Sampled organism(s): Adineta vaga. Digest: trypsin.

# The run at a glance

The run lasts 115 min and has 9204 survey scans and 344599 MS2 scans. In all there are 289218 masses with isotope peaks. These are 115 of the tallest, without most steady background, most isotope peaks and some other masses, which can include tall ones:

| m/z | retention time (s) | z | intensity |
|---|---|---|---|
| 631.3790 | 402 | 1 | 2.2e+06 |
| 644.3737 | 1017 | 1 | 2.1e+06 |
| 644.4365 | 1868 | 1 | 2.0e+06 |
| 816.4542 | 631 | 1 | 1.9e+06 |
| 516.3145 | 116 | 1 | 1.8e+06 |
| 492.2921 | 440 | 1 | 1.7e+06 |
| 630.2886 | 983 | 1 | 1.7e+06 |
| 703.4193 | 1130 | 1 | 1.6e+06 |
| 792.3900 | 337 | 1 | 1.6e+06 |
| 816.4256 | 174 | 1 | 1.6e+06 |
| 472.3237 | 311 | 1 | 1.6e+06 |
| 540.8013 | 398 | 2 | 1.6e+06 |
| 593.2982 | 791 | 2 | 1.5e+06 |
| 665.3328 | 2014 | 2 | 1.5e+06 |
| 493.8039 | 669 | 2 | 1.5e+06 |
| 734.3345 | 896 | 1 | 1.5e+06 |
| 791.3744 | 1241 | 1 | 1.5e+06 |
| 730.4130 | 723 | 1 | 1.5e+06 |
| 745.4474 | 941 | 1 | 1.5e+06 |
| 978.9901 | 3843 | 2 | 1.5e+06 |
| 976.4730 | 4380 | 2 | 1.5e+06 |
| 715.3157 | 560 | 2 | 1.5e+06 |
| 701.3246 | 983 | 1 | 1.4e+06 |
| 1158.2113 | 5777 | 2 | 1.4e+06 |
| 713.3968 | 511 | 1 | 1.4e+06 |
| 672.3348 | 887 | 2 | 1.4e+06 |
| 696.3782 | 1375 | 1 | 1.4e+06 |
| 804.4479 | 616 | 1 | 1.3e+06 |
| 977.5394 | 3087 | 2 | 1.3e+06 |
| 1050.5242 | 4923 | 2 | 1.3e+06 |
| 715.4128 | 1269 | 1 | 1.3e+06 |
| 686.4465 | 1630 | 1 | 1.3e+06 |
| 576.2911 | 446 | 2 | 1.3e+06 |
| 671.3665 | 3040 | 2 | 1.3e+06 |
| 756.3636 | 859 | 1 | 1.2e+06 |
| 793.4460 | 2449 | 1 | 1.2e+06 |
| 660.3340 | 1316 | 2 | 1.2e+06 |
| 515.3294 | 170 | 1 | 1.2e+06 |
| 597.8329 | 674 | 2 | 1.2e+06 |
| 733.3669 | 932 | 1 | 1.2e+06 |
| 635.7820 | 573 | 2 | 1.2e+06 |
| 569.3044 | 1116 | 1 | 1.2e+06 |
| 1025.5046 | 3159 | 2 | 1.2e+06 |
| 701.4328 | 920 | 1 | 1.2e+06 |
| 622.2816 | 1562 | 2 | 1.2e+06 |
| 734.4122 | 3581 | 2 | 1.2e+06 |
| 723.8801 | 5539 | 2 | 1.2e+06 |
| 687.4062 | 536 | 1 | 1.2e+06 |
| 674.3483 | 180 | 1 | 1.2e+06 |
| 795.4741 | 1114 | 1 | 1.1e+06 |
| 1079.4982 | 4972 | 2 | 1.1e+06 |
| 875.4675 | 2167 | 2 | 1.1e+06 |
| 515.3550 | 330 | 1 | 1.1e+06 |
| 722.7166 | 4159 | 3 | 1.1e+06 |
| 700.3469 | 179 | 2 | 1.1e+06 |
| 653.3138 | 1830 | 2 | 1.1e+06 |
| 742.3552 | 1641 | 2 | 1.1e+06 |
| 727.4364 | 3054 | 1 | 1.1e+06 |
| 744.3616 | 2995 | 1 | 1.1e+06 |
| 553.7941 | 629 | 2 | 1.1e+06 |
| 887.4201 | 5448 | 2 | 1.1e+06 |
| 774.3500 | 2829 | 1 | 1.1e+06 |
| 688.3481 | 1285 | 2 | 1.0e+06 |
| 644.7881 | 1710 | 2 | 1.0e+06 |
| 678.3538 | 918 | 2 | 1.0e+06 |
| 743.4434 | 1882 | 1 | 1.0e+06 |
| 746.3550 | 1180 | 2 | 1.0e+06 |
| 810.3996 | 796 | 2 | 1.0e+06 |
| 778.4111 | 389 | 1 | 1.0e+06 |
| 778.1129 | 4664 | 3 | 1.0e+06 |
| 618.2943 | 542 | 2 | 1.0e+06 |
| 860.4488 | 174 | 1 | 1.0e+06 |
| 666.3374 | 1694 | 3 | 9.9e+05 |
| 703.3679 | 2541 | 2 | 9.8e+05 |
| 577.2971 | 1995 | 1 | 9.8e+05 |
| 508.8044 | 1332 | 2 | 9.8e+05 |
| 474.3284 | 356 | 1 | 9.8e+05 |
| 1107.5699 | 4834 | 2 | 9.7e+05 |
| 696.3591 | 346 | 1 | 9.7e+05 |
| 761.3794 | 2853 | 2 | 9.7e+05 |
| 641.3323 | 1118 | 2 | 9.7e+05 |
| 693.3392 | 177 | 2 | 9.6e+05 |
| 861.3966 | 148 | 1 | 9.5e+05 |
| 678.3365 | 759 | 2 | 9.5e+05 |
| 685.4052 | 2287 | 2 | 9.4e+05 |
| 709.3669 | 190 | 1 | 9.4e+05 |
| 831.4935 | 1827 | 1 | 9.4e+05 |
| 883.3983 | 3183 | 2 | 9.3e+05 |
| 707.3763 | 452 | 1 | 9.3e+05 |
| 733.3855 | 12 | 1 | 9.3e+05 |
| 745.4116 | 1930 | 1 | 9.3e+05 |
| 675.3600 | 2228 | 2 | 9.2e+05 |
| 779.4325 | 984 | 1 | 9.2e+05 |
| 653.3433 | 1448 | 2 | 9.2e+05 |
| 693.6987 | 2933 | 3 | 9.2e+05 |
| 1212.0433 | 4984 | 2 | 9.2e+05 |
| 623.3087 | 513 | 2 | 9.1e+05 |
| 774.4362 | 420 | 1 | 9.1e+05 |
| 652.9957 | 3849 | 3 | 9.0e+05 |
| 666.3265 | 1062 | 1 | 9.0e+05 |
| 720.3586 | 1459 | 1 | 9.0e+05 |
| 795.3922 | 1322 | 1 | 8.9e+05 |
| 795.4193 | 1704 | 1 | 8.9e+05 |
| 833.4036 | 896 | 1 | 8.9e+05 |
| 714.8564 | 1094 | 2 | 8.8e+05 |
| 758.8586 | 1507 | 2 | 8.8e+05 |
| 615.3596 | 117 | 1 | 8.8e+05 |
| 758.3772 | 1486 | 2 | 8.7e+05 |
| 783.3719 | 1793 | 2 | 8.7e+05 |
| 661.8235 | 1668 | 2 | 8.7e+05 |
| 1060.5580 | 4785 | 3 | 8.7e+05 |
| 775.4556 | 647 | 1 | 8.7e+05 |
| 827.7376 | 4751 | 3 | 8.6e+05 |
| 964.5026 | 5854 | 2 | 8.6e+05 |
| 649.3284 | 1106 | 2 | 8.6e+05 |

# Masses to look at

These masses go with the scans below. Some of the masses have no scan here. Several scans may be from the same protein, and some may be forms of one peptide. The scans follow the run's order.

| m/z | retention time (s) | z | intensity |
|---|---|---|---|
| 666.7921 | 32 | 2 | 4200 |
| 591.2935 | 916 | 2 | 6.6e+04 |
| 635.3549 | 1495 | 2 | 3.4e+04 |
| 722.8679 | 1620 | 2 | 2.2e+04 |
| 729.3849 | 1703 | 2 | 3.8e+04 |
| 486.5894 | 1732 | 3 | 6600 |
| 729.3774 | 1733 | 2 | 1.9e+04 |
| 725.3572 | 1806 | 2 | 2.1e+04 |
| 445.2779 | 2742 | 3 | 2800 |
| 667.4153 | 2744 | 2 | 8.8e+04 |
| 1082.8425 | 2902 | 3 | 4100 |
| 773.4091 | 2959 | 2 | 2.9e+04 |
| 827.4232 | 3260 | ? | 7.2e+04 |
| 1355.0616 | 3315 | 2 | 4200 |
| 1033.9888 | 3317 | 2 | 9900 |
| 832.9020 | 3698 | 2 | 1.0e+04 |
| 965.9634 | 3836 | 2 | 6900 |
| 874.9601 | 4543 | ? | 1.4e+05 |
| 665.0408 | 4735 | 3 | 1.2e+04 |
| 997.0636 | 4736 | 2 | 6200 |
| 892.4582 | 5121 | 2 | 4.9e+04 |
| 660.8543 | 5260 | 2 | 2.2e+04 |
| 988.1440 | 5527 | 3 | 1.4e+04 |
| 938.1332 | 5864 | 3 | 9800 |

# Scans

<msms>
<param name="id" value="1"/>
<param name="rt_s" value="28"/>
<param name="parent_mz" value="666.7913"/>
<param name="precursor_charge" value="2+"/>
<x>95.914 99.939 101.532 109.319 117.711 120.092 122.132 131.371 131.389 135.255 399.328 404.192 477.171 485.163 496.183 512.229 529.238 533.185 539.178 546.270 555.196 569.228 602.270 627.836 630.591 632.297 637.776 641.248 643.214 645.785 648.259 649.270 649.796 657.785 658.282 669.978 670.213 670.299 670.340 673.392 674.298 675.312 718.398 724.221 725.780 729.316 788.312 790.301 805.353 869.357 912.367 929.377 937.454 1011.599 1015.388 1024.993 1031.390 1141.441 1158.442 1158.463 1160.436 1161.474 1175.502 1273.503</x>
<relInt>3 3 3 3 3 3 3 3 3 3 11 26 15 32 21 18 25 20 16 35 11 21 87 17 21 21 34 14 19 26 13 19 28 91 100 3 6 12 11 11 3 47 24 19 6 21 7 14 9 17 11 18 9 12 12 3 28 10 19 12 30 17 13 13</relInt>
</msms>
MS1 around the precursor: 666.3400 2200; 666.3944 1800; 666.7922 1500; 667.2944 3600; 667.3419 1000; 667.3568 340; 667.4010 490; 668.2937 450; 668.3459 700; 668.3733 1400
Candidates, best first: {"ERNEEEAANDR": "90%"}
Interpreted peaks:
| m/z | ion |
|---|---|
| 404.192 | y3 |
| 529.238 | b4 |
| 546.270 | y5 |
| 602.270 | y10++ |
| 641.248 | b5-NH3 |
| 657.785 | precursor-H2O++ |
| 658.282 | b5 |
| 675.312 | y6 |
| 912.367 | b8-NH3 |
| 1141.441 | b10-NH3 |
| 1158.463 | b10 |

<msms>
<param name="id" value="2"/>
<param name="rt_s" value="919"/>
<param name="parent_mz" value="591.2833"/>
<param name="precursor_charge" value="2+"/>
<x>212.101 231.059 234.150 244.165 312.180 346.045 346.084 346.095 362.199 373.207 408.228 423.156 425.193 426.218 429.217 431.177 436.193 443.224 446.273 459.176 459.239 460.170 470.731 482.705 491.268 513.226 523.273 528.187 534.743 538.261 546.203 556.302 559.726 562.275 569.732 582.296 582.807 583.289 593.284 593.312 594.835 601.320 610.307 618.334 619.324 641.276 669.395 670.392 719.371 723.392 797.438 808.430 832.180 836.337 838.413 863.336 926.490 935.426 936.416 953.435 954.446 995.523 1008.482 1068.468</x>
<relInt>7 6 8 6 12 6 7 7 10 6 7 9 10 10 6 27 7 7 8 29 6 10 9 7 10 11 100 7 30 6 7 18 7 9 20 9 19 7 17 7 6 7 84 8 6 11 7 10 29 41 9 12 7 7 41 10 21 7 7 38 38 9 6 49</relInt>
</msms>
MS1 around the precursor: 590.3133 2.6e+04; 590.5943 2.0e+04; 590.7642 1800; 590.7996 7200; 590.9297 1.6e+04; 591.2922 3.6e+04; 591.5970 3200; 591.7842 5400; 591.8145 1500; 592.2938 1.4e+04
Candidates, best first: {"IDDDLSPNHR": "99%"}
Interpreted peaks:
| m/z | ion |
|---|---|
| 212.101 | int(PN) |
| 312.180 | y2 |
| 362.199 | y6++ |
| 426.218 | y3 |
| 431.177 | a4 |
| 436.193 | int(SPNH) |
| 459.176 | b4 |
| 523.273 | y4 |
| 534.743 | y9++ |
| 593.284 | y5-NH3 |
| 610.307 | y5 |
| 641.276 | b6-H2O |
| 723.392 | y6 |
| 838.413 | y7 |
| 935.426 | y8-H2O |
| 936.416 | y8-NH3 |
| 953.435 | y8 |
| 954.446 | y8 isotope |
| 1068.468 | y9 |

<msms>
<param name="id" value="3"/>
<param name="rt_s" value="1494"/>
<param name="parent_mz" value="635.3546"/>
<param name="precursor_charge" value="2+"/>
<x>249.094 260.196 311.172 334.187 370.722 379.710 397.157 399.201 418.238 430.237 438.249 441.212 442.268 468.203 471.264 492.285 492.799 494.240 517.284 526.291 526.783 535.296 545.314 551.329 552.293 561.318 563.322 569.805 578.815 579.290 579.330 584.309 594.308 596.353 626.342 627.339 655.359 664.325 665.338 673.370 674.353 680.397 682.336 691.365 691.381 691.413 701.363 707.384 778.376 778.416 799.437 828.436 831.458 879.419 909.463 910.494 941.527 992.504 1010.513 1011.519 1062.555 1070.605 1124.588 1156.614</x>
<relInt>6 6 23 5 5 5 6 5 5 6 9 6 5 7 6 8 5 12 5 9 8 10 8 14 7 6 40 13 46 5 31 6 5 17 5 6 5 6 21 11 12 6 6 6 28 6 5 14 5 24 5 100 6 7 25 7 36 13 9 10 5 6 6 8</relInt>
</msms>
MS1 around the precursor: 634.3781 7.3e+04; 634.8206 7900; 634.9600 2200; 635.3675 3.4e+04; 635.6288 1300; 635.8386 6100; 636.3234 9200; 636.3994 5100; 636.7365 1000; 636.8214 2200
Candidates, best first: {"LSQIHQAMTLK": "99%"}
Interpreted peaks:
| m/z | ion |
|---|---|
| 260.196 | y2 |
| 311.172 | b3-H2O |
| 442.268 | b4 |
| 468.203 | int(HQAM) |
| 471.264 | y8++ |
| 492.285 | y4 |
| 526.291 | y9-H2O++ |
| 526.783 | y9-NH3++ |
| 535.296 | y9++ |
| 545.314 | y5-H2O |
| 551.329 | a5 |
| 561.318 | b5-H2O |
| 563.322 | y5 |
| 569.805 | y10-H2O++ |
| 578.815 | y10++ |
| 579.330 | b5 |
| 626.342 | precursor-H2O++ |
| 673.370 | y6-H2O |
| 674.353 | y6-NH3 |
| 691.381 | y6 |
| 707.384 | b6 |
| 778.416 | b7 |
| 828.436 | y7 |
| 909.463 | b8 |
| 941.527 | y8 |
| 992.504 | b9-H2O |
| 1010.513 | b9 |
| 1011.519 | b9 isotope |
| 1156.614 | y10 |

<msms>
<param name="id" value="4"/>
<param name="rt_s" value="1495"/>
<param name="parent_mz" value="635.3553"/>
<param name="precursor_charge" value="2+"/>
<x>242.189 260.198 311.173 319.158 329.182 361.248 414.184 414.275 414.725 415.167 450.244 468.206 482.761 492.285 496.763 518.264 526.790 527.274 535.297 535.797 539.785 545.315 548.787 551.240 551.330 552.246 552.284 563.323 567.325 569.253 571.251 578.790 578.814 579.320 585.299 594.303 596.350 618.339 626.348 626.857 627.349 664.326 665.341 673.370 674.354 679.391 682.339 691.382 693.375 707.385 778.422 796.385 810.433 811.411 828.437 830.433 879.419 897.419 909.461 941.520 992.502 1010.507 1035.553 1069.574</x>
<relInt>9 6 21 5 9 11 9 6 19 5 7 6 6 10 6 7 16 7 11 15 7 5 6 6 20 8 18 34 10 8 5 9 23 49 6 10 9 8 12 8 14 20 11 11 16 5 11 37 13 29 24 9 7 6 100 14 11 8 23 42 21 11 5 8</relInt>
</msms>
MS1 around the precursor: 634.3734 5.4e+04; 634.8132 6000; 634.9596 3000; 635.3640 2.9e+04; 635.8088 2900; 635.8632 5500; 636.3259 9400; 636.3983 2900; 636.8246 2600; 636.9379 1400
Same precursor as scan 3 and at about the same time. Recurring here: that scan's y2, y4, y5, y6, y7, y8, y9++ and y10++.
Candidates, best first: {"LSQIHQAMTLK": "99%"}
Interpreted peaks:
| m/z | ion |
|---|---|
| 242.189 | y2-H2O |
| 260.198 | y2 |
| 311.173 | b3-H2O |
| 329.182 | b3 |
| 361.248 | y3 |
| 414.725 | y7++ |
| 450.244 | int(IHQA) |
| 468.206 | int(HQAM) |
| 492.285 | y4 |
| 526.790 | y9-NH3++ |
| 535.297 | y9++ |
| 545.315 | y5-H2O |
| 551.330 | a5 |
| 563.323 | y5 |
| 578.814 | y10++ |
| 579.320 | b5 |
| 626.348 | precursor-H2O++ |
| 673.370 | y6-H2O |
| 674.354 | y6-NH3 |
| 679.391 | a6 |
| 691.382 | y6 |
| 707.385 | b6 |
| 778.422 | b7 |
| 810.433 | y7-H2O |
| 811.411 | y7-NH3 |
| 828.437 | y7 |
| 909.461 | b8 |
| 941.520 | y8 |
| 992.502 | b9-H2O |
| 1010.507 | b9 |
| 1069.574 | y9 |

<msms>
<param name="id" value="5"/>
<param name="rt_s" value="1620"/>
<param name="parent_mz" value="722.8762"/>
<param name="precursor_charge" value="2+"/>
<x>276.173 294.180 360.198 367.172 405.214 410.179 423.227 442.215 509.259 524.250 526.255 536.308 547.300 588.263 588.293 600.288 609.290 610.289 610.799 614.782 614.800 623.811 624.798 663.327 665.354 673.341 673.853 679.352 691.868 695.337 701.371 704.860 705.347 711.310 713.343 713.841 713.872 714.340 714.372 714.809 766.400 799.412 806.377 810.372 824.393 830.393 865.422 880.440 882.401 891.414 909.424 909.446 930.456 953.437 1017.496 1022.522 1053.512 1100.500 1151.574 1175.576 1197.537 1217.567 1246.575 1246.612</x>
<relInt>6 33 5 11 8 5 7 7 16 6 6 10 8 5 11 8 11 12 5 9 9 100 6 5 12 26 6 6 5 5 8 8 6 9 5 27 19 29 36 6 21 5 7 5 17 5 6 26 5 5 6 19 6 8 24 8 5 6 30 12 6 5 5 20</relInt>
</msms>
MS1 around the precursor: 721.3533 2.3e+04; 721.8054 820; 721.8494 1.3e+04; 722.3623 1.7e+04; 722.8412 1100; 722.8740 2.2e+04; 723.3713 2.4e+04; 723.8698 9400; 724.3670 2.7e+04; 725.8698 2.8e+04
Candidates, best first: {"VVAGTHNTELEFK": "99%"}
Interpreted peaks:
| m/z | ion |
|---|---|
| 276.173 | y2-H2O |
| 294.180 | y2 |
| 367.172 | int(AGTH) |
| 405.214 | y3-H2O |
| 410.179 | int(GTHN) |
| 423.227 | y3 |
| 509.259 | y8++ |
| 536.308 | y4 |
| 547.300 | b6-H2O |
| 588.293 | y10++ |
| 614.800 | y11-H2O++ |
| 623.811 | y11++ |
| 665.354 | y5 |
| 673.341 | y12++ |
| 679.352 | b7 |
| 713.872 | precursor-H2O++ |
| 714.372 | precursor-NH3++ |
| 766.400 | y6 |
| 880.440 | y7 |
| 909.446 | b9 |
| 1017.496 | y8 |
| 1022.522 | b10 |
| 1151.574 | b11 |
| 1175.576 | y10 |
| 1246.612 | y11 |

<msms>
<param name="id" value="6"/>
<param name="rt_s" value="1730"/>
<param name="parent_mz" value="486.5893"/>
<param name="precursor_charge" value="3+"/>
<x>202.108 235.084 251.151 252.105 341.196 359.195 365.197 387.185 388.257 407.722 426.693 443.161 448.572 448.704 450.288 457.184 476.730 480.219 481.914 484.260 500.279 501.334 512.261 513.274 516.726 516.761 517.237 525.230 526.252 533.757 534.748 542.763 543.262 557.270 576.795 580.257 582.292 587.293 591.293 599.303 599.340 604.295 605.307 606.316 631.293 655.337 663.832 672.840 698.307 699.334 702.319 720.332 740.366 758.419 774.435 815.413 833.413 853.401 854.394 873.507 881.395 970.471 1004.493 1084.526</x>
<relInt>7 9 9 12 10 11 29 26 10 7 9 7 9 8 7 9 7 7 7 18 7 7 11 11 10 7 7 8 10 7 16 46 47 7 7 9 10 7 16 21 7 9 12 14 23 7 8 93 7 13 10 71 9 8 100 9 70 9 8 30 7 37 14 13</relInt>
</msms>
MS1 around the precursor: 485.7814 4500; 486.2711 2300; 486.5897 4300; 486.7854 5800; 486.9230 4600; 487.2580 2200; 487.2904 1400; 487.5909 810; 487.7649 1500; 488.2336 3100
Candidates, best first: {"IFINHIDTYHGK": "99%"}
Interpreted peaks:
| m/z | ion |
|---|---|
| 341.196 | y3 |
| 476.730 | y8-H2O++ |
| 480.219 | int(NHID) |
| 512.261 | int(FINH) |
| 533.757 | y9-H2O++ |
| 542.763 | y9++ |
| 543.262 | y9++ isotope |
| 587.293 | y5-H2O |
| 599.303 | y10++ |
| 605.307 | y5 |
| 663.832 | y11-H2O++ |
| 672.840 | y11++ |
| 702.319 | y6-H2O |
| 720.332 | y6 |
| 815.413 | y7-H2O |
| 833.413 | y7 |
| 970.471 | y8 |
| 1084.526 | y9 |

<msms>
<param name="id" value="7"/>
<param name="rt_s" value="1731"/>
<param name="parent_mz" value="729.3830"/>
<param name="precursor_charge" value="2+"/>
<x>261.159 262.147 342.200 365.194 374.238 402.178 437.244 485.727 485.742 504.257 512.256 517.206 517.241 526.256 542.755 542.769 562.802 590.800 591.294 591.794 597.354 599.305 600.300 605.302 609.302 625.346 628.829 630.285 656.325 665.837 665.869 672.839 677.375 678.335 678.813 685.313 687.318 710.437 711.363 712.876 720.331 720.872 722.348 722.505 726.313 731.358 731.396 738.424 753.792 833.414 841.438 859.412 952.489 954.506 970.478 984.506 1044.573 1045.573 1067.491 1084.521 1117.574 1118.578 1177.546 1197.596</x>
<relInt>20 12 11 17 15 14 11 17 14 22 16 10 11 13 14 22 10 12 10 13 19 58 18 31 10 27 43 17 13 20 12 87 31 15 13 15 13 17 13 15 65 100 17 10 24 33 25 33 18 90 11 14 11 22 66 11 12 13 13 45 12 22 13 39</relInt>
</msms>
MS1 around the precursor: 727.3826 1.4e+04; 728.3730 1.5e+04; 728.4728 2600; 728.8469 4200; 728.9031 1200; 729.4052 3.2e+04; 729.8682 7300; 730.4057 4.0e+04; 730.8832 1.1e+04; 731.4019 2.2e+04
The same neutral mass as scan 6, at another charge and at about the same time. The peaks in common include scan 6's y5, y6, y7, y8, y9, y9++, y10++ and y11++.
Candidates, best first: {"IFINHIDTYHGK": "99%"}
Interpreted peaks:
| m/z | ion |
|---|---|
| 261.159 | b2 |
| 365.194 | int(INH) |
| 374.238 | b3 |
| 402.178 | int(TYH) |
| 485.742 | y8++ |
| 504.257 | y4 |
| 517.206 | int(DTYH) |
| 542.769 | y9++ |
| 590.800 | y10-NH3++ |
| 597.354 | a5 |
| 599.305 | y10++ |
| 605.302 | y5 |
| 625.346 | b5 |
| 656.325 | b11++ |
| 672.839 | y11++ |
| 710.437 | a6 |
| 720.331 | y6 |
| 720.872 | precursor-NH3++ |
| 738.424 | b6 |
| 833.414 | y7 |
| 954.506 | b8 |
| 970.478 | y8 |
| 1067.491 | y9-NH3 |
| 1084.521 | y9 |
| 1117.574 | b9 |
| 1197.596 | y10 |

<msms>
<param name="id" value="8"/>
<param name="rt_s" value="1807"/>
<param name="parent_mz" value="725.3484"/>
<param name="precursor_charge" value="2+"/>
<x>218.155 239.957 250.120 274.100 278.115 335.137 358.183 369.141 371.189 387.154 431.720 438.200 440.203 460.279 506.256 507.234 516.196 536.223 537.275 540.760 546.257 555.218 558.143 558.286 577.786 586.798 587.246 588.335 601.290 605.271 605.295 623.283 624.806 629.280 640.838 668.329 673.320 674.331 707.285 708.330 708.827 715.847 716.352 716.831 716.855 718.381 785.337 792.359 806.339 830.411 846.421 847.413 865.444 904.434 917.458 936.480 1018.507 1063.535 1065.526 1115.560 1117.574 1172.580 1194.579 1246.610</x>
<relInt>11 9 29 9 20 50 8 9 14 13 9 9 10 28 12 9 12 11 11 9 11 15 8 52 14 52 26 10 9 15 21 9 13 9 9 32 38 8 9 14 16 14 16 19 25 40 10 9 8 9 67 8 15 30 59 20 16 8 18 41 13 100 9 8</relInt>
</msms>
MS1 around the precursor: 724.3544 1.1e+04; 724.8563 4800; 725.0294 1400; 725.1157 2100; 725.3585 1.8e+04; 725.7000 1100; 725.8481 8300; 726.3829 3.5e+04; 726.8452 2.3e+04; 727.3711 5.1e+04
Candidates, best first: {"NYGPTAEEQEIAK": "99%"}
Interpreted peaks:
| m/z | ion |
|---|---|
| 250.120 | a2 |
| 278.115 | b2 |
| 335.137 | b3 |
| 369.141 | int(EEQ-H2O) |
| 387.154 | int(EEQ) |
| 460.279 | y4 |
| 516.196 | int(EEQE) |
| 558.286 | y10++ |
| 577.786 | y11-H2O++ |
| 586.798 | y11++ |
| 587.246 | b6-NH3 |
| 588.335 | y5 |
| 668.329 | y12++ |
| 716.352 | precursor-H2O++ |
| 716.831 | precursor-NH3++ |
| 716.855 | precursor-H2O++ isotope |
| 846.421 | y7 |
| 917.458 | y8 |
| 1018.507 | y9 |
| 1115.560 | y10 |
| 1172.580 | y11 |

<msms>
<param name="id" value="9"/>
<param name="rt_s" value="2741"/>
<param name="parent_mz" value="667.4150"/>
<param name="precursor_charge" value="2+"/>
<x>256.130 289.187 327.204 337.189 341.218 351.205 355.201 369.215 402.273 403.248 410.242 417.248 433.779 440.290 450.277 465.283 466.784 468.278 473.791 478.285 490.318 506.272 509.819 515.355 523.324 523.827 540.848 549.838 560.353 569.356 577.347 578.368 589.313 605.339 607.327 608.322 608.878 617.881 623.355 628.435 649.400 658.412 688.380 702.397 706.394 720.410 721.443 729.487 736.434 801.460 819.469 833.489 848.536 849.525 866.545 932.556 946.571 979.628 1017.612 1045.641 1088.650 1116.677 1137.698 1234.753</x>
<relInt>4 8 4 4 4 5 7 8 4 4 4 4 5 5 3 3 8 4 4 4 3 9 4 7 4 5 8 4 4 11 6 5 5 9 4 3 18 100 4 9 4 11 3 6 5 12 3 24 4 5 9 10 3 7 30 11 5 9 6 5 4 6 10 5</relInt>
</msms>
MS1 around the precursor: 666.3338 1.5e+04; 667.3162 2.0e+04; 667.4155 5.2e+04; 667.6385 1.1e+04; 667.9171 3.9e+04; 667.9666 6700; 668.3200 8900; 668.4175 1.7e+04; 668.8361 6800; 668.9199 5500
Candidates, best first: {"VPGTIHTILLAAK": "99%"}
Interpreted peaks:
| m/z | ion |
|---|---|
| 256.130 | int(PGT) |
| 289.187 | y3 |
| 327.204 | a4 |
| 337.189 | b4-H2O |
| 355.201 | b4 |
| 369.215 | int(PGTI) |
| 402.273 | y4 |
| 410.242 | b8++ |
| 433.779 | y8++ |
| 440.290 | a5 |
| 450.277 | b5-H2O |
| 465.283 | int(IHTI) |
| 466.784 | b9++ |
| 468.278 | b5 |
| 490.318 | y9++ |
| 506.272 | int(PGTIH) |
| 515.355 | y5 |
| 523.324 | b10++ |
| 523.827 | b10++ isotope |
| 540.848 | y10++ |
| 549.838 | b11-H2O++ |
| 560.353 | y11-H2O++ |
| 569.356 | y11++ |
| 577.347 | a6 |
| 605.339 | b6 |
| 608.878 | y12-H2O++ |
| 617.881 | y12++ |
| 628.435 | y6 |
| 658.412 | precursor-H2O++ |
| 688.380 | b7-H2O |
| 706.394 | b7 |
| 729.487 | y7 |
| 801.460 | b8-H2O |
| 819.469 | b8 |
| 848.536 | y8-H2O |
| 849.525 | y8-NH3 |
| 866.545 | y8 |
| 932.556 | b9 |
| 979.628 | y9 |
| 1045.641 | b10 |
| 1116.677 | b11 |
| 1137.698 | y11 |
| 1234.753 | y12 |

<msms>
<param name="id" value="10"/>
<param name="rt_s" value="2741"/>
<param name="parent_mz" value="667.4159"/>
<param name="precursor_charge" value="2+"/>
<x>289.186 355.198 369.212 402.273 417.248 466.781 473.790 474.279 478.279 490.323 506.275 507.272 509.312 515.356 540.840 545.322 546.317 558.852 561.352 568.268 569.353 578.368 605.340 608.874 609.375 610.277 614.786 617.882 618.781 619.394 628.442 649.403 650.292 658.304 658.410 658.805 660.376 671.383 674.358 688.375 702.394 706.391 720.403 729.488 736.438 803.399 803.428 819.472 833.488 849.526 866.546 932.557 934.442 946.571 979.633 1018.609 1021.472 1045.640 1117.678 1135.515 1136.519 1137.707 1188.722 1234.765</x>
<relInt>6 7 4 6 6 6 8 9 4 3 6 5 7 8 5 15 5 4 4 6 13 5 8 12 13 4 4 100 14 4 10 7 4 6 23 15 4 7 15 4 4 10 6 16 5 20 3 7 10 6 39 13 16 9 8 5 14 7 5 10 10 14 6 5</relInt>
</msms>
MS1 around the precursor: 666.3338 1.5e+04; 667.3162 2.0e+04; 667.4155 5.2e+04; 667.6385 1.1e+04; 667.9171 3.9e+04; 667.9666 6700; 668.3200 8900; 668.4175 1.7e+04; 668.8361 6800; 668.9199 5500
Same precursor as scan 9 and at about the same time. The peaks in common include that scan's y8, y9, y9++, y10++, y11, y11++, y12 and y12++.
Candidates, best first: {"VPGTIHTILLAAK": "99%"}
Interpreted peaks:
| m/z | ion |
|---|---|
| 289.186 | y3 |
| 355.198 | b4 |
| 369.212 | int(PGTI) |
| 402.273 | y4 |
| 466.781 | b9++ |
| 490.323 | y9++ |
| 506.275 | int(PGTIH) |
| 515.356 | y5 |
| 540.840 | y10++ |
| 558.852 | b11++ |
| 569.353 | y11++ |
| 605.340 | b6 |
| 608.874 | y12-H2O++ |
| 609.375 | y12-NH3++ |
| 617.882 | y12++ |
| 628.442 | y6 |
| 658.410 | precursor-H2O++ |
| 688.375 | b7-H2O |
| 706.391 | b7 |
| 729.488 | y7 |
| 819.472 | b8 |
| 849.526 | y8-NH3 |
| 866.546 | y8 |
| 932.557 | b9 |
| 979.633 | y9 |
| 1045.640 | b10 |
| 1137.707 | y11 |
| 1234.765 | y12 |

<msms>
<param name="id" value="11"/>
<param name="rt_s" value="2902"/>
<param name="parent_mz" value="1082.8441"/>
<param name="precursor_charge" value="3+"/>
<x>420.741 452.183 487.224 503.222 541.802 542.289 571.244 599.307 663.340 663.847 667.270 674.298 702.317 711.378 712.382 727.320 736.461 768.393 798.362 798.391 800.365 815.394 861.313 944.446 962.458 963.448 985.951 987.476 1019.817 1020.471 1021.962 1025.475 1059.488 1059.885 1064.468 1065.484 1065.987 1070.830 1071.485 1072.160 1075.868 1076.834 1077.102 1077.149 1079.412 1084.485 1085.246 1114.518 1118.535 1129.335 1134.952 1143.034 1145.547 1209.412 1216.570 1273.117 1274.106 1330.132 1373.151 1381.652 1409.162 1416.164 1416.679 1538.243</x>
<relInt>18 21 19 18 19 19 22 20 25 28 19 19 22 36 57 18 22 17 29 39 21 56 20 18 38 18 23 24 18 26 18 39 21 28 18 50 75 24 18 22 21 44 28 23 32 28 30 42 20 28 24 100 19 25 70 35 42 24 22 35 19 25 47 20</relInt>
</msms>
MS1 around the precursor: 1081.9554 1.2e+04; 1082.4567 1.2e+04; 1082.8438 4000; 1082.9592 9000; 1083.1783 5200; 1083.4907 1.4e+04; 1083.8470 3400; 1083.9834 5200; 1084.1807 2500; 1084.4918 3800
Candidates, best first: {"TADQATNLFGVSAEEEEEGAEDKKPPVNDR": "90%"}
Interpreted peaks:
| m/z | ion |
|---|---|
| 487.224 | b5 |
| 571.244 | b6-NH3 |
| 599.307 | y10++ |
| 663.340 | y12++ |
| 663.847 | y12++ isotope |
| 702.317 | b7 |
| 798.362 | b8-NH3 |
| 815.394 | b8 |
| 944.446 | b9-H2O |
| 962.458 | b9 |
| 985.951 | y17++ |
| 1025.475 | y28+++ |
| 1076.834 | precursor-H2O+++ |
| 1077.149 | precursor-NH3+++ |
| 1114.518 | y20++ |
| 1118.535 | b11 |
| 1143.034 | y21++ |
| 1216.570 | y22++ |
| 1273.117 | y23++ |
| 1330.132 | y24++ |
| 1416.164 | y26++ |

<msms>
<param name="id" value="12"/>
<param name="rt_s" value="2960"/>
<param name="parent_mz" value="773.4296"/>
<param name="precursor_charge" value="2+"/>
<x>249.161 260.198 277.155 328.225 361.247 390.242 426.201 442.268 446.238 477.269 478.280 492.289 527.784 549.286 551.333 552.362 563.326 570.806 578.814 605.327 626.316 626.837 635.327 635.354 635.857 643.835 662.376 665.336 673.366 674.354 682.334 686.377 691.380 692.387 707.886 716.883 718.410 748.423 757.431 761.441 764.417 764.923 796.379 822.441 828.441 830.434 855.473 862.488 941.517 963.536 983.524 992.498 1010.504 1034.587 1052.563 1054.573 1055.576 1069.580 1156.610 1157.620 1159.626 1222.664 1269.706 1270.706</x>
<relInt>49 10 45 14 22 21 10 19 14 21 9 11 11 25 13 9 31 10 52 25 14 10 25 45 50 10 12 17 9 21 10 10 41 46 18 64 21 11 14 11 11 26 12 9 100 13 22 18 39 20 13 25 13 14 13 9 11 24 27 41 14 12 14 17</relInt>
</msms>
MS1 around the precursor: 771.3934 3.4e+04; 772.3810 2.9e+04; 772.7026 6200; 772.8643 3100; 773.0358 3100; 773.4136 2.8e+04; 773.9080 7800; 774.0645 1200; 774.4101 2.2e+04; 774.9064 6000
Relative to scan 4, the neutral mass is about 276.15 Da heavier. Shared peaks include scan 4's y3, y4, y5, y6, y7, y8, y9 and y10++. Moved by the same mass: that scan's b3 to 605.327 (b5 here), b5 to 855.473 (b7 here), b6 to 983.524 (b8 here), b7 to 1054.573 (b9 here).
Candidates, best first: {"IYLSQIHQAMTLK": "99%"}
Interpreted peaks:
| m/z | ion |
|---|---|
| 249.161 | a2 |
| 260.198 | y2 |
| 277.155 | b2 |
| 361.247 | y3 |
| 390.242 | b3 |
| 442.268 | int(LSQI) |
| 477.269 | b4 |
| 492.289 | y4 |
| 527.784 | b9++ |
| 563.326 | y5 |
| 578.814 | y10++ |
| 605.327 | b5 |
| 626.837 | y11-NH3++ |
| 635.327 | b11-NH3++ |
| 635.354 | y11++ |
| 635.857 | y11++ isotope |
| 643.835 | b11++ |
| 673.366 | y6-H2O |
| 674.354 | y6-NH3 |
| 691.380 | y6 |
| 707.886 | y12-H2O++ |
| 716.883 | y12++ |
| 718.410 | b6 |
| 764.417 | precursor-H2O++ |
| 764.923 | precursor-NH3++ |
| 828.441 | y7 |
| 855.473 | b7 |
| 941.517 | y8 |
| 983.524 | b8 |
| 1052.563 | y9-NH3 |
| 1054.573 | b9 |
| 1055.576 | b9 isotope |
| 1069.580 | y9 |
| 1156.610 | y10 |
| 1269.706 | y11 |
| 1270.706 | y11 isotope |

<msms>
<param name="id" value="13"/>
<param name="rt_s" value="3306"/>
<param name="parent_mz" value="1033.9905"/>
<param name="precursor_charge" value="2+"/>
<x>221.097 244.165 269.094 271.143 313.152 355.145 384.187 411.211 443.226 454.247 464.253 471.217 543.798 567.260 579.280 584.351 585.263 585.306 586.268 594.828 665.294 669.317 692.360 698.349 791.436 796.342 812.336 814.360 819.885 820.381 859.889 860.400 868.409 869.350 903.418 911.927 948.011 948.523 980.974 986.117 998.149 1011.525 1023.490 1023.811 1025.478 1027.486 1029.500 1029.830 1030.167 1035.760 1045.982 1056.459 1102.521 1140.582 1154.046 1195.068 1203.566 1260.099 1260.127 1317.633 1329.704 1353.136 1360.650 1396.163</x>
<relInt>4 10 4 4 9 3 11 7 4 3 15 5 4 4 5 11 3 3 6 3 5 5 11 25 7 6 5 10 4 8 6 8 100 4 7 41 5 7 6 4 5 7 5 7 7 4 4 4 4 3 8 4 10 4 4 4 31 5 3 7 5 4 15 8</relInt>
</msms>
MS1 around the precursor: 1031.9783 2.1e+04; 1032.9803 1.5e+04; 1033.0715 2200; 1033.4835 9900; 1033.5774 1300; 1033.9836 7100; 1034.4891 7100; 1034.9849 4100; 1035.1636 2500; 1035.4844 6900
Candidates, best first: {"LMSPPC(+57.02)QNQGYVLDGYPK": "99%"}
Interpreted peaks:
| m/z | ion |
|---|---|
| 244.165 | y2 |
| 355.145 | int(PPC(+57.02)) |
| 411.211 | b4-H2O |
| 464.253 | y4 |
| 579.280 | y5 |
| 692.360 | y6 |
| 791.436 | y7 |
| 796.342 | b7-H2O |
| 814.360 | b7 |
| 819.885 | y14++ |
| 820.381 | y14++ isotope |
| 859.889 | y15-NH3++ |
| 868.409 | y15++ |
| 903.418 | y16-NH3++ |
| 911.927 | y16++ |
| 1011.525 | y9 |
| 1025.478 | precursor-NH3++ |
| 1056.459 | b9 |

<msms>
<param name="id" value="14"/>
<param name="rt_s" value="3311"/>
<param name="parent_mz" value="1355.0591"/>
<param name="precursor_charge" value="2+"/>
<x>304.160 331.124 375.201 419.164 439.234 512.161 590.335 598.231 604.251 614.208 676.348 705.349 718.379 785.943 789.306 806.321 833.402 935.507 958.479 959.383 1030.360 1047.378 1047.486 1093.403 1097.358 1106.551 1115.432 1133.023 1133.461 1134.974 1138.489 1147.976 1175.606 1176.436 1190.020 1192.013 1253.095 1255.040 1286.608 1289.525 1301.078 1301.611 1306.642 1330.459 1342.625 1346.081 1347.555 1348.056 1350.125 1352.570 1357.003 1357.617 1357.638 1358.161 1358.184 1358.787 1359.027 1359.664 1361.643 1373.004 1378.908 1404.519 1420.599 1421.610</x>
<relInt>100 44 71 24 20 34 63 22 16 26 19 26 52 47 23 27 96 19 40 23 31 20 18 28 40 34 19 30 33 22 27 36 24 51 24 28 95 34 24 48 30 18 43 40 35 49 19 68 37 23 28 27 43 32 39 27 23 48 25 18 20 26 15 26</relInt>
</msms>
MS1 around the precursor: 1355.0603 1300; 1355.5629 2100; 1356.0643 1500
Candidates, best first: not identified

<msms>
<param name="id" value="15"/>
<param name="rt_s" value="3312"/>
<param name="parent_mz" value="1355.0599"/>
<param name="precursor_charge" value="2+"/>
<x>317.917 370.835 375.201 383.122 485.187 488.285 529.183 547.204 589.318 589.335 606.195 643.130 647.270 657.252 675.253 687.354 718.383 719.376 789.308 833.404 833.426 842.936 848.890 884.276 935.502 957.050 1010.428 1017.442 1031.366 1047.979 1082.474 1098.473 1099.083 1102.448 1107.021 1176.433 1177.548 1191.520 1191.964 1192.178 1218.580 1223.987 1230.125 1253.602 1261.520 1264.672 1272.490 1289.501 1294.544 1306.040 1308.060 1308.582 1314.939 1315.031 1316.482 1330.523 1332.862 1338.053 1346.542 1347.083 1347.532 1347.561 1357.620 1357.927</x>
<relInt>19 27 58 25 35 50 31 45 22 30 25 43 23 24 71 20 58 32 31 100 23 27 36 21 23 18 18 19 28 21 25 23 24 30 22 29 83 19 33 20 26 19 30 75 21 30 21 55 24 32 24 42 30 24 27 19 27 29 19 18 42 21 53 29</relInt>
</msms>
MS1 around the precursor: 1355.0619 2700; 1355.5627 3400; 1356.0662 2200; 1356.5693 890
Candidates, best first: unidentified

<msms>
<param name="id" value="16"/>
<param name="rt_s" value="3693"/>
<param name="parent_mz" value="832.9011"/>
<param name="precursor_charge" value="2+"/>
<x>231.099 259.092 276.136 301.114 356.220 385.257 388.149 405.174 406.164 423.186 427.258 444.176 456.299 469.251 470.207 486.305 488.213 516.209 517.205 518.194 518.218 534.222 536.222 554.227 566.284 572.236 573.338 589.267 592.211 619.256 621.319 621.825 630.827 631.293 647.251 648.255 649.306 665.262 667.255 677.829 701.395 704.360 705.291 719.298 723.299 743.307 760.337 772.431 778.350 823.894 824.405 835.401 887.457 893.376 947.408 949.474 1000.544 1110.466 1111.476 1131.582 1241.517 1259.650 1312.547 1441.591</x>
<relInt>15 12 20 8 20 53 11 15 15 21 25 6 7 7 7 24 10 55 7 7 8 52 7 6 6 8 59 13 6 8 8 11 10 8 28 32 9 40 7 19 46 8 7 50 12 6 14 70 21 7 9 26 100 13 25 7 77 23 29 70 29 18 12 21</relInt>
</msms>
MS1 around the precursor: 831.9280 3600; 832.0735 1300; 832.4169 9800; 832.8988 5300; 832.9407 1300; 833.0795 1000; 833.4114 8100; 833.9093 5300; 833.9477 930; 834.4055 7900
Candidates, best first: {"EEFQMLDAQSTPLR": "99%"}
Interpreted peaks:
| m/z | ion |
|---|---|
| 231.099 | a2 |
| 259.092 | b2 |
| 276.136 | int(FQ) |
| 385.257 | y3 |
| 388.149 | b3-H2O |
| 406.164 | b3 |
| 486.305 | y4 |
| 516.209 | b4-H2O |
| 534.222 | b4 |
| 536.222 | int(EFQM) |
| 573.338 | y5 |
| 621.319 | y11-H2O++ |
| 621.825 | y11-H2O++ isotope |
| 647.251 | b5-H2O |
| 665.262 | b5 |
| 701.395 | y6 |
| 760.337 | b6-H2O |
| 772.431 | y7 |
| 778.350 | b6 |
| 823.894 | precursor-H2O++ |
| 887.457 | y8 |
| 893.376 | b7 |
| 1000.544 | y9 |
| 1131.582 | y10 |
| 1259.650 | y11 |

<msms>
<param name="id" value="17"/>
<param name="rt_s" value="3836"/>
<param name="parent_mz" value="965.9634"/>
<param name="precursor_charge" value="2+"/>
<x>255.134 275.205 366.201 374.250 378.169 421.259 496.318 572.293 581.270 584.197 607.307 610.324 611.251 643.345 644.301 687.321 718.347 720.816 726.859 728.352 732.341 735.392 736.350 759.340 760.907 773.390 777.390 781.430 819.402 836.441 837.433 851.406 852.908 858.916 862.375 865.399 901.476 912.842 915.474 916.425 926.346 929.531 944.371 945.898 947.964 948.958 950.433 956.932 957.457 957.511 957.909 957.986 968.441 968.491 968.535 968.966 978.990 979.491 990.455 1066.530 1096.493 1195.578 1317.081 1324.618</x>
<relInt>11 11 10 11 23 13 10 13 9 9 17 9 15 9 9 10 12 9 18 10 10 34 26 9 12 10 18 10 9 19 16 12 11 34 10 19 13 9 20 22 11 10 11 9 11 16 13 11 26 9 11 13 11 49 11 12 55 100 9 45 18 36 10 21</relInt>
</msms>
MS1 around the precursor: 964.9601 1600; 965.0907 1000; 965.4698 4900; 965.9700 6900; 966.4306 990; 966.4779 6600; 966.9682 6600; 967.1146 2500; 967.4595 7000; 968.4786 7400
Candidates, best first: {"VDYTKEETETWGAVFR": "99%"}
Interpreted peaks:
| m/z | ion |
|---|---|
| 378.169 | b3 |
| 421.259 | y3 |
| 607.307 | b5 |
| 718.347 | b6-H2O |
| 726.859 | y12++ |
| 735.392 | y6 |
| 736.350 | b6 |
| 777.390 | y13++ |
| 819.402 | y7-NH3 |
| 836.441 | y7 |
| 858.916 | y14++ |
| 865.399 | b7 |
| 916.425 | y15++ |
| 957.457 | precursor-NH3++ |
| 1066.530 | y9 |
| 1195.578 | y10 |
| 1324.618 | y11 |

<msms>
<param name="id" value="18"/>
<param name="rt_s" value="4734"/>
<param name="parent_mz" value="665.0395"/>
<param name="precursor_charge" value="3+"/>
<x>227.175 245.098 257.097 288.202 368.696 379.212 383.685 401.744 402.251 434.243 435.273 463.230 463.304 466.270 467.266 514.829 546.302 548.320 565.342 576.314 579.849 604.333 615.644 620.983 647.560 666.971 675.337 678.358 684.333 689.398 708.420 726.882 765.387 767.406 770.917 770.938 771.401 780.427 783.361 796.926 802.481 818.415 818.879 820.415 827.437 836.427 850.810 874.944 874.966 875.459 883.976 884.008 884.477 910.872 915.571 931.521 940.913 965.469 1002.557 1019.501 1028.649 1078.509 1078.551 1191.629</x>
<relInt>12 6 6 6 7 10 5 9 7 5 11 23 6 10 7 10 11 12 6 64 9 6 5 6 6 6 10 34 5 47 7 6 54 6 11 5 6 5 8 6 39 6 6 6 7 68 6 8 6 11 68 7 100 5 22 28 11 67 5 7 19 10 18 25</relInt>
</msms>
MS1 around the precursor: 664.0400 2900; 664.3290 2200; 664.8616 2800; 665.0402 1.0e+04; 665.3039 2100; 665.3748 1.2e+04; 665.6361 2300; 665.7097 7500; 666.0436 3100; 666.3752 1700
Candidates, best first: {"IIPEHVIILEASNEFLR": "99%"}
Interpreted peaks:
| m/z | ion |
|---|---|
| 227.175 | b2 |
| 288.202 | y2 |
| 401.744 | b7++ |
| 435.273 | y3 |
| 463.230 | int(PEHV) |
| 463.304 | int(HVII) |
| 514.829 | b9++ |
| 546.302 | y4-H2O |
| 576.314 | int(PEHVI) |
| 678.358 | y5 |
| 689.398 | b6 |
| 765.387 | y6 |
| 770.917 | b14-H2O++ |
| 802.481 | b7 |
| 818.415 | y7-H2O |
| 836.427 | y7 |
| 874.966 | y15-H2O++ |
| 875.459 | y15-NH3++ |
| 883.976 | y15++ |
| 884.477 | y15++ isotope |
| 915.571 | b8 |
| 931.521 | y16-H2O++ |
| 965.469 | y8 |
| 1028.649 | b9 |
| 1078.551 | y9 |
| 1191.629 | y10 |

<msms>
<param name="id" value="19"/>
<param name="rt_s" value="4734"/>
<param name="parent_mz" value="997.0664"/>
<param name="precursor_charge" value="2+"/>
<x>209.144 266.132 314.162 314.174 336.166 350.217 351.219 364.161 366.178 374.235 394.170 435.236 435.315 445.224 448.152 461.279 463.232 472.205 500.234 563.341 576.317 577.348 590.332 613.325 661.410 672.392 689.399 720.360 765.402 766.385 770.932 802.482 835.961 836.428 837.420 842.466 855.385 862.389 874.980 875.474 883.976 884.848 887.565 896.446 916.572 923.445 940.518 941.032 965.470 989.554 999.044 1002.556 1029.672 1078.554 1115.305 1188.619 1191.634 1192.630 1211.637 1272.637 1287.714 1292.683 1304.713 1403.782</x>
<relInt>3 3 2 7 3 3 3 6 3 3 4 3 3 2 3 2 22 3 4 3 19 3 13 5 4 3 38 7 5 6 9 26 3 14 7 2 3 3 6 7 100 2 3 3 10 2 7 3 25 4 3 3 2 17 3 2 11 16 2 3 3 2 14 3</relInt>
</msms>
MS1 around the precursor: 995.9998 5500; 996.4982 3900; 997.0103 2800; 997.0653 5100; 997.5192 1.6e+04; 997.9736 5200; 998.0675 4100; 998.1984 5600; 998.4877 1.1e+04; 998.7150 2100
Same neutral mass as scan 18, at another charge and at about the same time. Recurring here: scan 18's b6, b7, y7, y8, y9, y10 and y15++.
Candidates, best first: {"IIPEHVIILEASNEFLR": "99%"}
Interpreted peaks:
| m/z | ion |
|---|---|
| 350.217 | int(HVI) |
| 364.161 | int(PEH) |
| 366.178 | int(EHV) |
| 463.232 | int(PEHV) |
| 576.317 | int(PEHVI) |
| 590.332 | b5 |
| 689.399 | b6 |
| 770.932 | y13++ |
| 802.482 | b7 |
| 836.428 | y7 |
| 883.976 | y15++ |
| 940.518 | y16++ |
| 965.470 | y8 |
| 1078.554 | y9 |
| 1191.634 | y10 |
| 1192.630 | y10 isotope |
| 1304.713 | y11 |
| 1403.782 | y12 |

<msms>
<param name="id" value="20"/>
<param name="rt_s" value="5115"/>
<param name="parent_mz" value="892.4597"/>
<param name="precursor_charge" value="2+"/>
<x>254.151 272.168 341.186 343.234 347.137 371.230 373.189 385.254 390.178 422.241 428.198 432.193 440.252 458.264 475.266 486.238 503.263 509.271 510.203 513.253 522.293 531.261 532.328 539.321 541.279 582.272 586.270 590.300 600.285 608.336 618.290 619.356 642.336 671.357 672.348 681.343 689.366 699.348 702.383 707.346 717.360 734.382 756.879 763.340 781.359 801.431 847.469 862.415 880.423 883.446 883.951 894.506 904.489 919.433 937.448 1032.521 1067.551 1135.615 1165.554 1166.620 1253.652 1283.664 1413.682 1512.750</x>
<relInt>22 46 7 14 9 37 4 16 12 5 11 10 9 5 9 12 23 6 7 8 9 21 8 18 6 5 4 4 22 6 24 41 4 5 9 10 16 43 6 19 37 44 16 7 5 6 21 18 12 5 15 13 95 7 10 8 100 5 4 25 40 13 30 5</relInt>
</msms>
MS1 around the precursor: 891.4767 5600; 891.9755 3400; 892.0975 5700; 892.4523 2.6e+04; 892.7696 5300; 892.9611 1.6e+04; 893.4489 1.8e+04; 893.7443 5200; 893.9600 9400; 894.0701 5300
Candidates, best first: {"GTLVC(+57.02)SVYGLDSFLPR": "99%"}
Interpreted peaks:
| m/z | ion |
|---|---|
| 254.151 | b3-H2O |
| 272.168 | y2 |
| 343.234 | a4 |
| 347.137 | int(VC(+57.02)S) |
| 371.230 | b4 |
| 373.189 | int(LVC(+57.02)) |
| 385.254 | y3 |
| 503.263 | a5 |
| 510.203 | int(C(+57.02)SVY) |
| 513.253 | b5-H2O |
| 531.261 | b5 |
| 532.328 | y4 |
| 590.300 | a6 |
| 600.285 | b6-H2O |
| 618.290 | b6 |
| 619.356 | y5 |
| 689.366 | a7 |
| 699.348 | b7-H2O |
| 707.346 | y12++ |
| 717.360 | b7 |
| 734.382 | y6 |
| 756.879 | y13++ |
| 847.469 | y7 |
| 862.415 | b8-H2O |
| 880.423 | b8 |
| 883.446 | precursor-H2O++ |
| 904.489 | y8 |
| 919.433 | b9-H2O |
| 937.448 | b9 |
| 1032.521 | b10-H2O |
| 1067.551 | y9 |
| 1165.554 | b11 |
| 1166.620 | y10 |
| 1253.652 | y11 |
| 1413.682 | y12 |
| 1512.750 | b14 |

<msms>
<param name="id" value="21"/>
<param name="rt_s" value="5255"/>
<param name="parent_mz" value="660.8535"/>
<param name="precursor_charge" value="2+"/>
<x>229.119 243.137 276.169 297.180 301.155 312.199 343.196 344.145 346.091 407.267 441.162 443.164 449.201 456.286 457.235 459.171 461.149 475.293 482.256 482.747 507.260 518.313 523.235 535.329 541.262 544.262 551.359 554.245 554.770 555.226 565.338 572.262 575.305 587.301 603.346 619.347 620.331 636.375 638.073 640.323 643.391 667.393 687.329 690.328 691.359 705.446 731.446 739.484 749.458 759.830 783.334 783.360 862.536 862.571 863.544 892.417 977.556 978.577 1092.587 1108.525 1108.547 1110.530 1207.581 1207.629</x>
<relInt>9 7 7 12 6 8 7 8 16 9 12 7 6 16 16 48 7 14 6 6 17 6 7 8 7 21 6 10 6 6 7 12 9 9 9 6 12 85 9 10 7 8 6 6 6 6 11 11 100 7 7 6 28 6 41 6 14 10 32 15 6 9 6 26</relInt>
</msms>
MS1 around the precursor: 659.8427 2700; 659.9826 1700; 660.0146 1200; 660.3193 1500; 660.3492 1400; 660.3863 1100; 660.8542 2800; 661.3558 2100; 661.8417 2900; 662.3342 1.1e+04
Candidates, best first: {"LDDDLLTQIFK": "99%"}
Interpreted peaks:
| m/z | ion |
|---|---|
| 229.119 | b2 |
| 276.169 | y2-H2O |
| 343.196 | int(LTQ) |
| 344.145 | b3 |
| 346.091 | int(DDD) |
| 407.267 | y3 |
| 441.162 | b4-H2O |
| 456.286 | int(LLTQ) |
| 459.171 | b4 |
| 535.329 | y4 |
| 544.262 | a5 |
| 554.245 | b5-H2O |
| 572.262 | b5 |
| 619.347 | y5-NH3 |
| 636.375 | y5 |
| 731.446 | y6-H2O |
| 749.458 | y6 |
| 862.536 | y7 |
| 977.556 | y8 |
| 1092.587 | y9 |
| 1207.629 | y10 |

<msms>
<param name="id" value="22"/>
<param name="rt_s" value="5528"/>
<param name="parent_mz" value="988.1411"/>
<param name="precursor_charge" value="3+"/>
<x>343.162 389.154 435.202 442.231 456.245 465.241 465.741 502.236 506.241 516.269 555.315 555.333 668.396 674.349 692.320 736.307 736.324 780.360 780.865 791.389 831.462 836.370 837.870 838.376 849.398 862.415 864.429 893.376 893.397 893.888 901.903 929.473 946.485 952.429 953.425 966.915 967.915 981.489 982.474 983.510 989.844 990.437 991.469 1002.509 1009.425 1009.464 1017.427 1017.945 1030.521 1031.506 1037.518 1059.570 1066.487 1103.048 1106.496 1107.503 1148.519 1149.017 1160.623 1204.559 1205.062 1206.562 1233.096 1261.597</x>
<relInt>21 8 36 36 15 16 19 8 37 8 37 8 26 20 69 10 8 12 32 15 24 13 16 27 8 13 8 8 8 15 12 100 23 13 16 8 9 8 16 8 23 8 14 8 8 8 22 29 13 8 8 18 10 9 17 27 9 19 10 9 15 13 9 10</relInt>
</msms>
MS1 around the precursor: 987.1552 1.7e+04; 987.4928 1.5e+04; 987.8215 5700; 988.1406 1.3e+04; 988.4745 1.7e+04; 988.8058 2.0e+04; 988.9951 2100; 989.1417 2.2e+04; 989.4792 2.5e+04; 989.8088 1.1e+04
Candidates, best first: {"EVNVIIYDITQDPEQVDEAVWAC(+57.02)QK": "99%"}
Interpreted peaks:
| m/z | ion |
|---|---|
| 343.162 | b3 |
| 435.202 | y3 |
| 442.231 | b4 |
| 506.241 | y4 |
| 555.315 | b5 |
| 668.396 | b6 |
| 692.320 | y5 |
| 780.360 | y13++ |
| 791.389 | y6 |
| 831.462 | b7 |
| 837.870 | y14++ |
| 838.376 | y14++ isotope |
| 862.415 | y7 |
| 893.397 | y15-NH3++ |
| 901.903 | y15++ |
| 929.473 | b8-NH3 |
| 946.485 | b8 |
| 952.429 | y16++ |
| 982.474 | precursor-NH3+++ |
| 991.469 | y8 |
| 1059.570 | b9 |
| 1066.487 | y18++ |
| 1106.496 | y9 |
| 1160.623 | b10 |
| 1204.559 | y20++ |
| 1205.062 | y20++ isotope |

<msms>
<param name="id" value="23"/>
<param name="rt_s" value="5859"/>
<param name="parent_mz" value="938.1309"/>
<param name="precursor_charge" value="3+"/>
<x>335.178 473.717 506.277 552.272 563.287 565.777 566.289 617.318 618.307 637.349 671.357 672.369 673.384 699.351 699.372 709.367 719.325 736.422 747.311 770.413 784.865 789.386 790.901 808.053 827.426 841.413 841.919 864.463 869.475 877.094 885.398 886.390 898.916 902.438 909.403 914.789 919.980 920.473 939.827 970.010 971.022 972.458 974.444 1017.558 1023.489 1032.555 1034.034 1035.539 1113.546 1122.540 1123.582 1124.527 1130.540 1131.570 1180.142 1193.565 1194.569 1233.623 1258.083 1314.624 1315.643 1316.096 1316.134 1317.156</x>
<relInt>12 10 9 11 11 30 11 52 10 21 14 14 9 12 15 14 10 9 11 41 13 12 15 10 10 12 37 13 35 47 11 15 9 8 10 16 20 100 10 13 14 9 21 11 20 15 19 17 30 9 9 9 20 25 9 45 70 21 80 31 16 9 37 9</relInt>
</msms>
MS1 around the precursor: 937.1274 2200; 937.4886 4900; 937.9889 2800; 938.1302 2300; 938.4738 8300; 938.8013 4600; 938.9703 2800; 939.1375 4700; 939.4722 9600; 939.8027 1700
Candidates, best first: {"ALIEC(+57.02)C(+57.02)QVRPEDPIDFVAEYLFK": "99%"}
Interpreted peaks:
| m/z | ion |
|---|---|
| 565.777 | b9++ |
| 566.289 | y9++ |
| 671.357 | y11++ |
| 699.372 | y5 |
| 719.325 | a6 |
| 747.311 | b6 |
| 770.413 | y6 |
| 784.865 | b13++ |
| 841.413 | b14++ |
| 841.919 | y14++ |
| 869.475 | y7 |
| 898.916 | b15++ |
| 919.980 | y15++ |
| 972.458 | b16++ |
| 974.444 | b8 |
| 1113.546 | y18++ |
| 1130.540 | b9 |
| 1131.570 | y9 |
| 1193.565 | y19++ |
| 1258.083 | y20++ |
| 1314.624 | y21++ |

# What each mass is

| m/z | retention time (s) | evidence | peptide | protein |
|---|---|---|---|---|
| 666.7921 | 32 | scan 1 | ERNEEEAANDR | Adenylate kinase 7 (A0A814KBE1) |
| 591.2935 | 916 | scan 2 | IDDDLSPNHR | Adenylate kinase 7 (A0A814KBE1) |
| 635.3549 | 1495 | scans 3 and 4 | LSQIHQAMTLK | beta-mannosidase (A0A814ADA9) |
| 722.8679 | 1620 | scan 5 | VVAGTHNTELEFK | a variant or close relative of Adenylate kinase 7 (A0A814KBE1) |
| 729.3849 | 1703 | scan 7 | IFINHIDTYHGK | Adenylate kinase 7 (A0A814KBE1) |
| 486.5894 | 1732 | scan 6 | IFINHIDTYHGK | Adenylate kinase 7 (A0A814KBE1) |
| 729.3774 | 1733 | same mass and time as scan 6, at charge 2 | IFINHIDTYHGK | Adenylate kinase 7 (A0A814KBE1) |
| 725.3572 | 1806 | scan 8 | NYGPTAEEQEIAK | Adenylate kinase 7 (A0A814KBE1) |
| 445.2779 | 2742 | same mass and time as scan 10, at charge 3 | VPGTIHTILLAAK | beta-mannosidase (A0A814ADA9) |
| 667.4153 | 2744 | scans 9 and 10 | VPGTIHTILLAAK | beta-mannosidase (A0A814ADA9) |
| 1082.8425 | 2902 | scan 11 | TADQATNLFGVSAEEEEEGAEDKKPPVNDR | Adenylate kinase 7 (A0A814KBE1) |
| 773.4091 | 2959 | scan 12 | IYLSQIHQAMTLK | beta-mannosidase (A0A814ADA9) |
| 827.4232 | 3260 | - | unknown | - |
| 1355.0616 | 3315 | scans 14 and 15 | unknown | - |
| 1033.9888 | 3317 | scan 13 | LMSPPC(+57.02)QNQGYVLDGYPK | Adenylate kinase 7 (A0A814KBE1) |
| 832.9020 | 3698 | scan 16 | EEFQMLDAQSTPLR | a variant or close relative of Adenylate kinase 7 (A0A814KBE1) |
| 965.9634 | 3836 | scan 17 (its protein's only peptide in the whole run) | VDYTKEETETWGAVFR | Biopterin-dependent aromatic amino acid hydroxylase family profile domain-containing protein (A0A818R223) (rests on one peptide) |
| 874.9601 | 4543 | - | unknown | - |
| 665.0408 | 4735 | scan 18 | IIPEHVIILEASNEFLR | Adenylate kinase 7 (A0A814KBE1) |
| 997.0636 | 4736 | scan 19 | IIPEHVIILEASNEFLR | Adenylate kinase 7 (A0A814KBE1) |
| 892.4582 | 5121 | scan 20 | GTLVC(+57.02)SVYGLDSFLPR | beta-mannosidase (A0A814ADA9) |
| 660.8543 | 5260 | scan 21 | LDDDLLTQIFK | Adenylate kinase 7 (A0A814KBE1) |
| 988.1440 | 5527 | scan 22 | EVNVIIYDITQDPEQVDEAVWAC(+57.02)QK | Adenylate kinase 7 (A0A814KBE1) |
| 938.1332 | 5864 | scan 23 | ALIEC(+57.02)C(+57.02)QVRPEDPIDFVAEYLFK | Adenylate kinase 7 (A0A814KBE1) |

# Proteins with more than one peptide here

- Scans 1, 2, 5, 6, 7, 8, 11, 13, 16, 18, 19, 21, 22 and 23: 12 peptides of Adenylate kinase 7 (EDS130_LOCUS13998, A0A814KBE1, Adineta ricciae) or of its close relatives.
- Scans 3, 4, 9, 10, 12 and 20: 4 peptides of beta-mannosidase (EDS130_LOCUS5682, A0A814ADA9, Adineta ricciae). These scans cover residues 44-56, 615-627 and 725-740 of its 890 residues.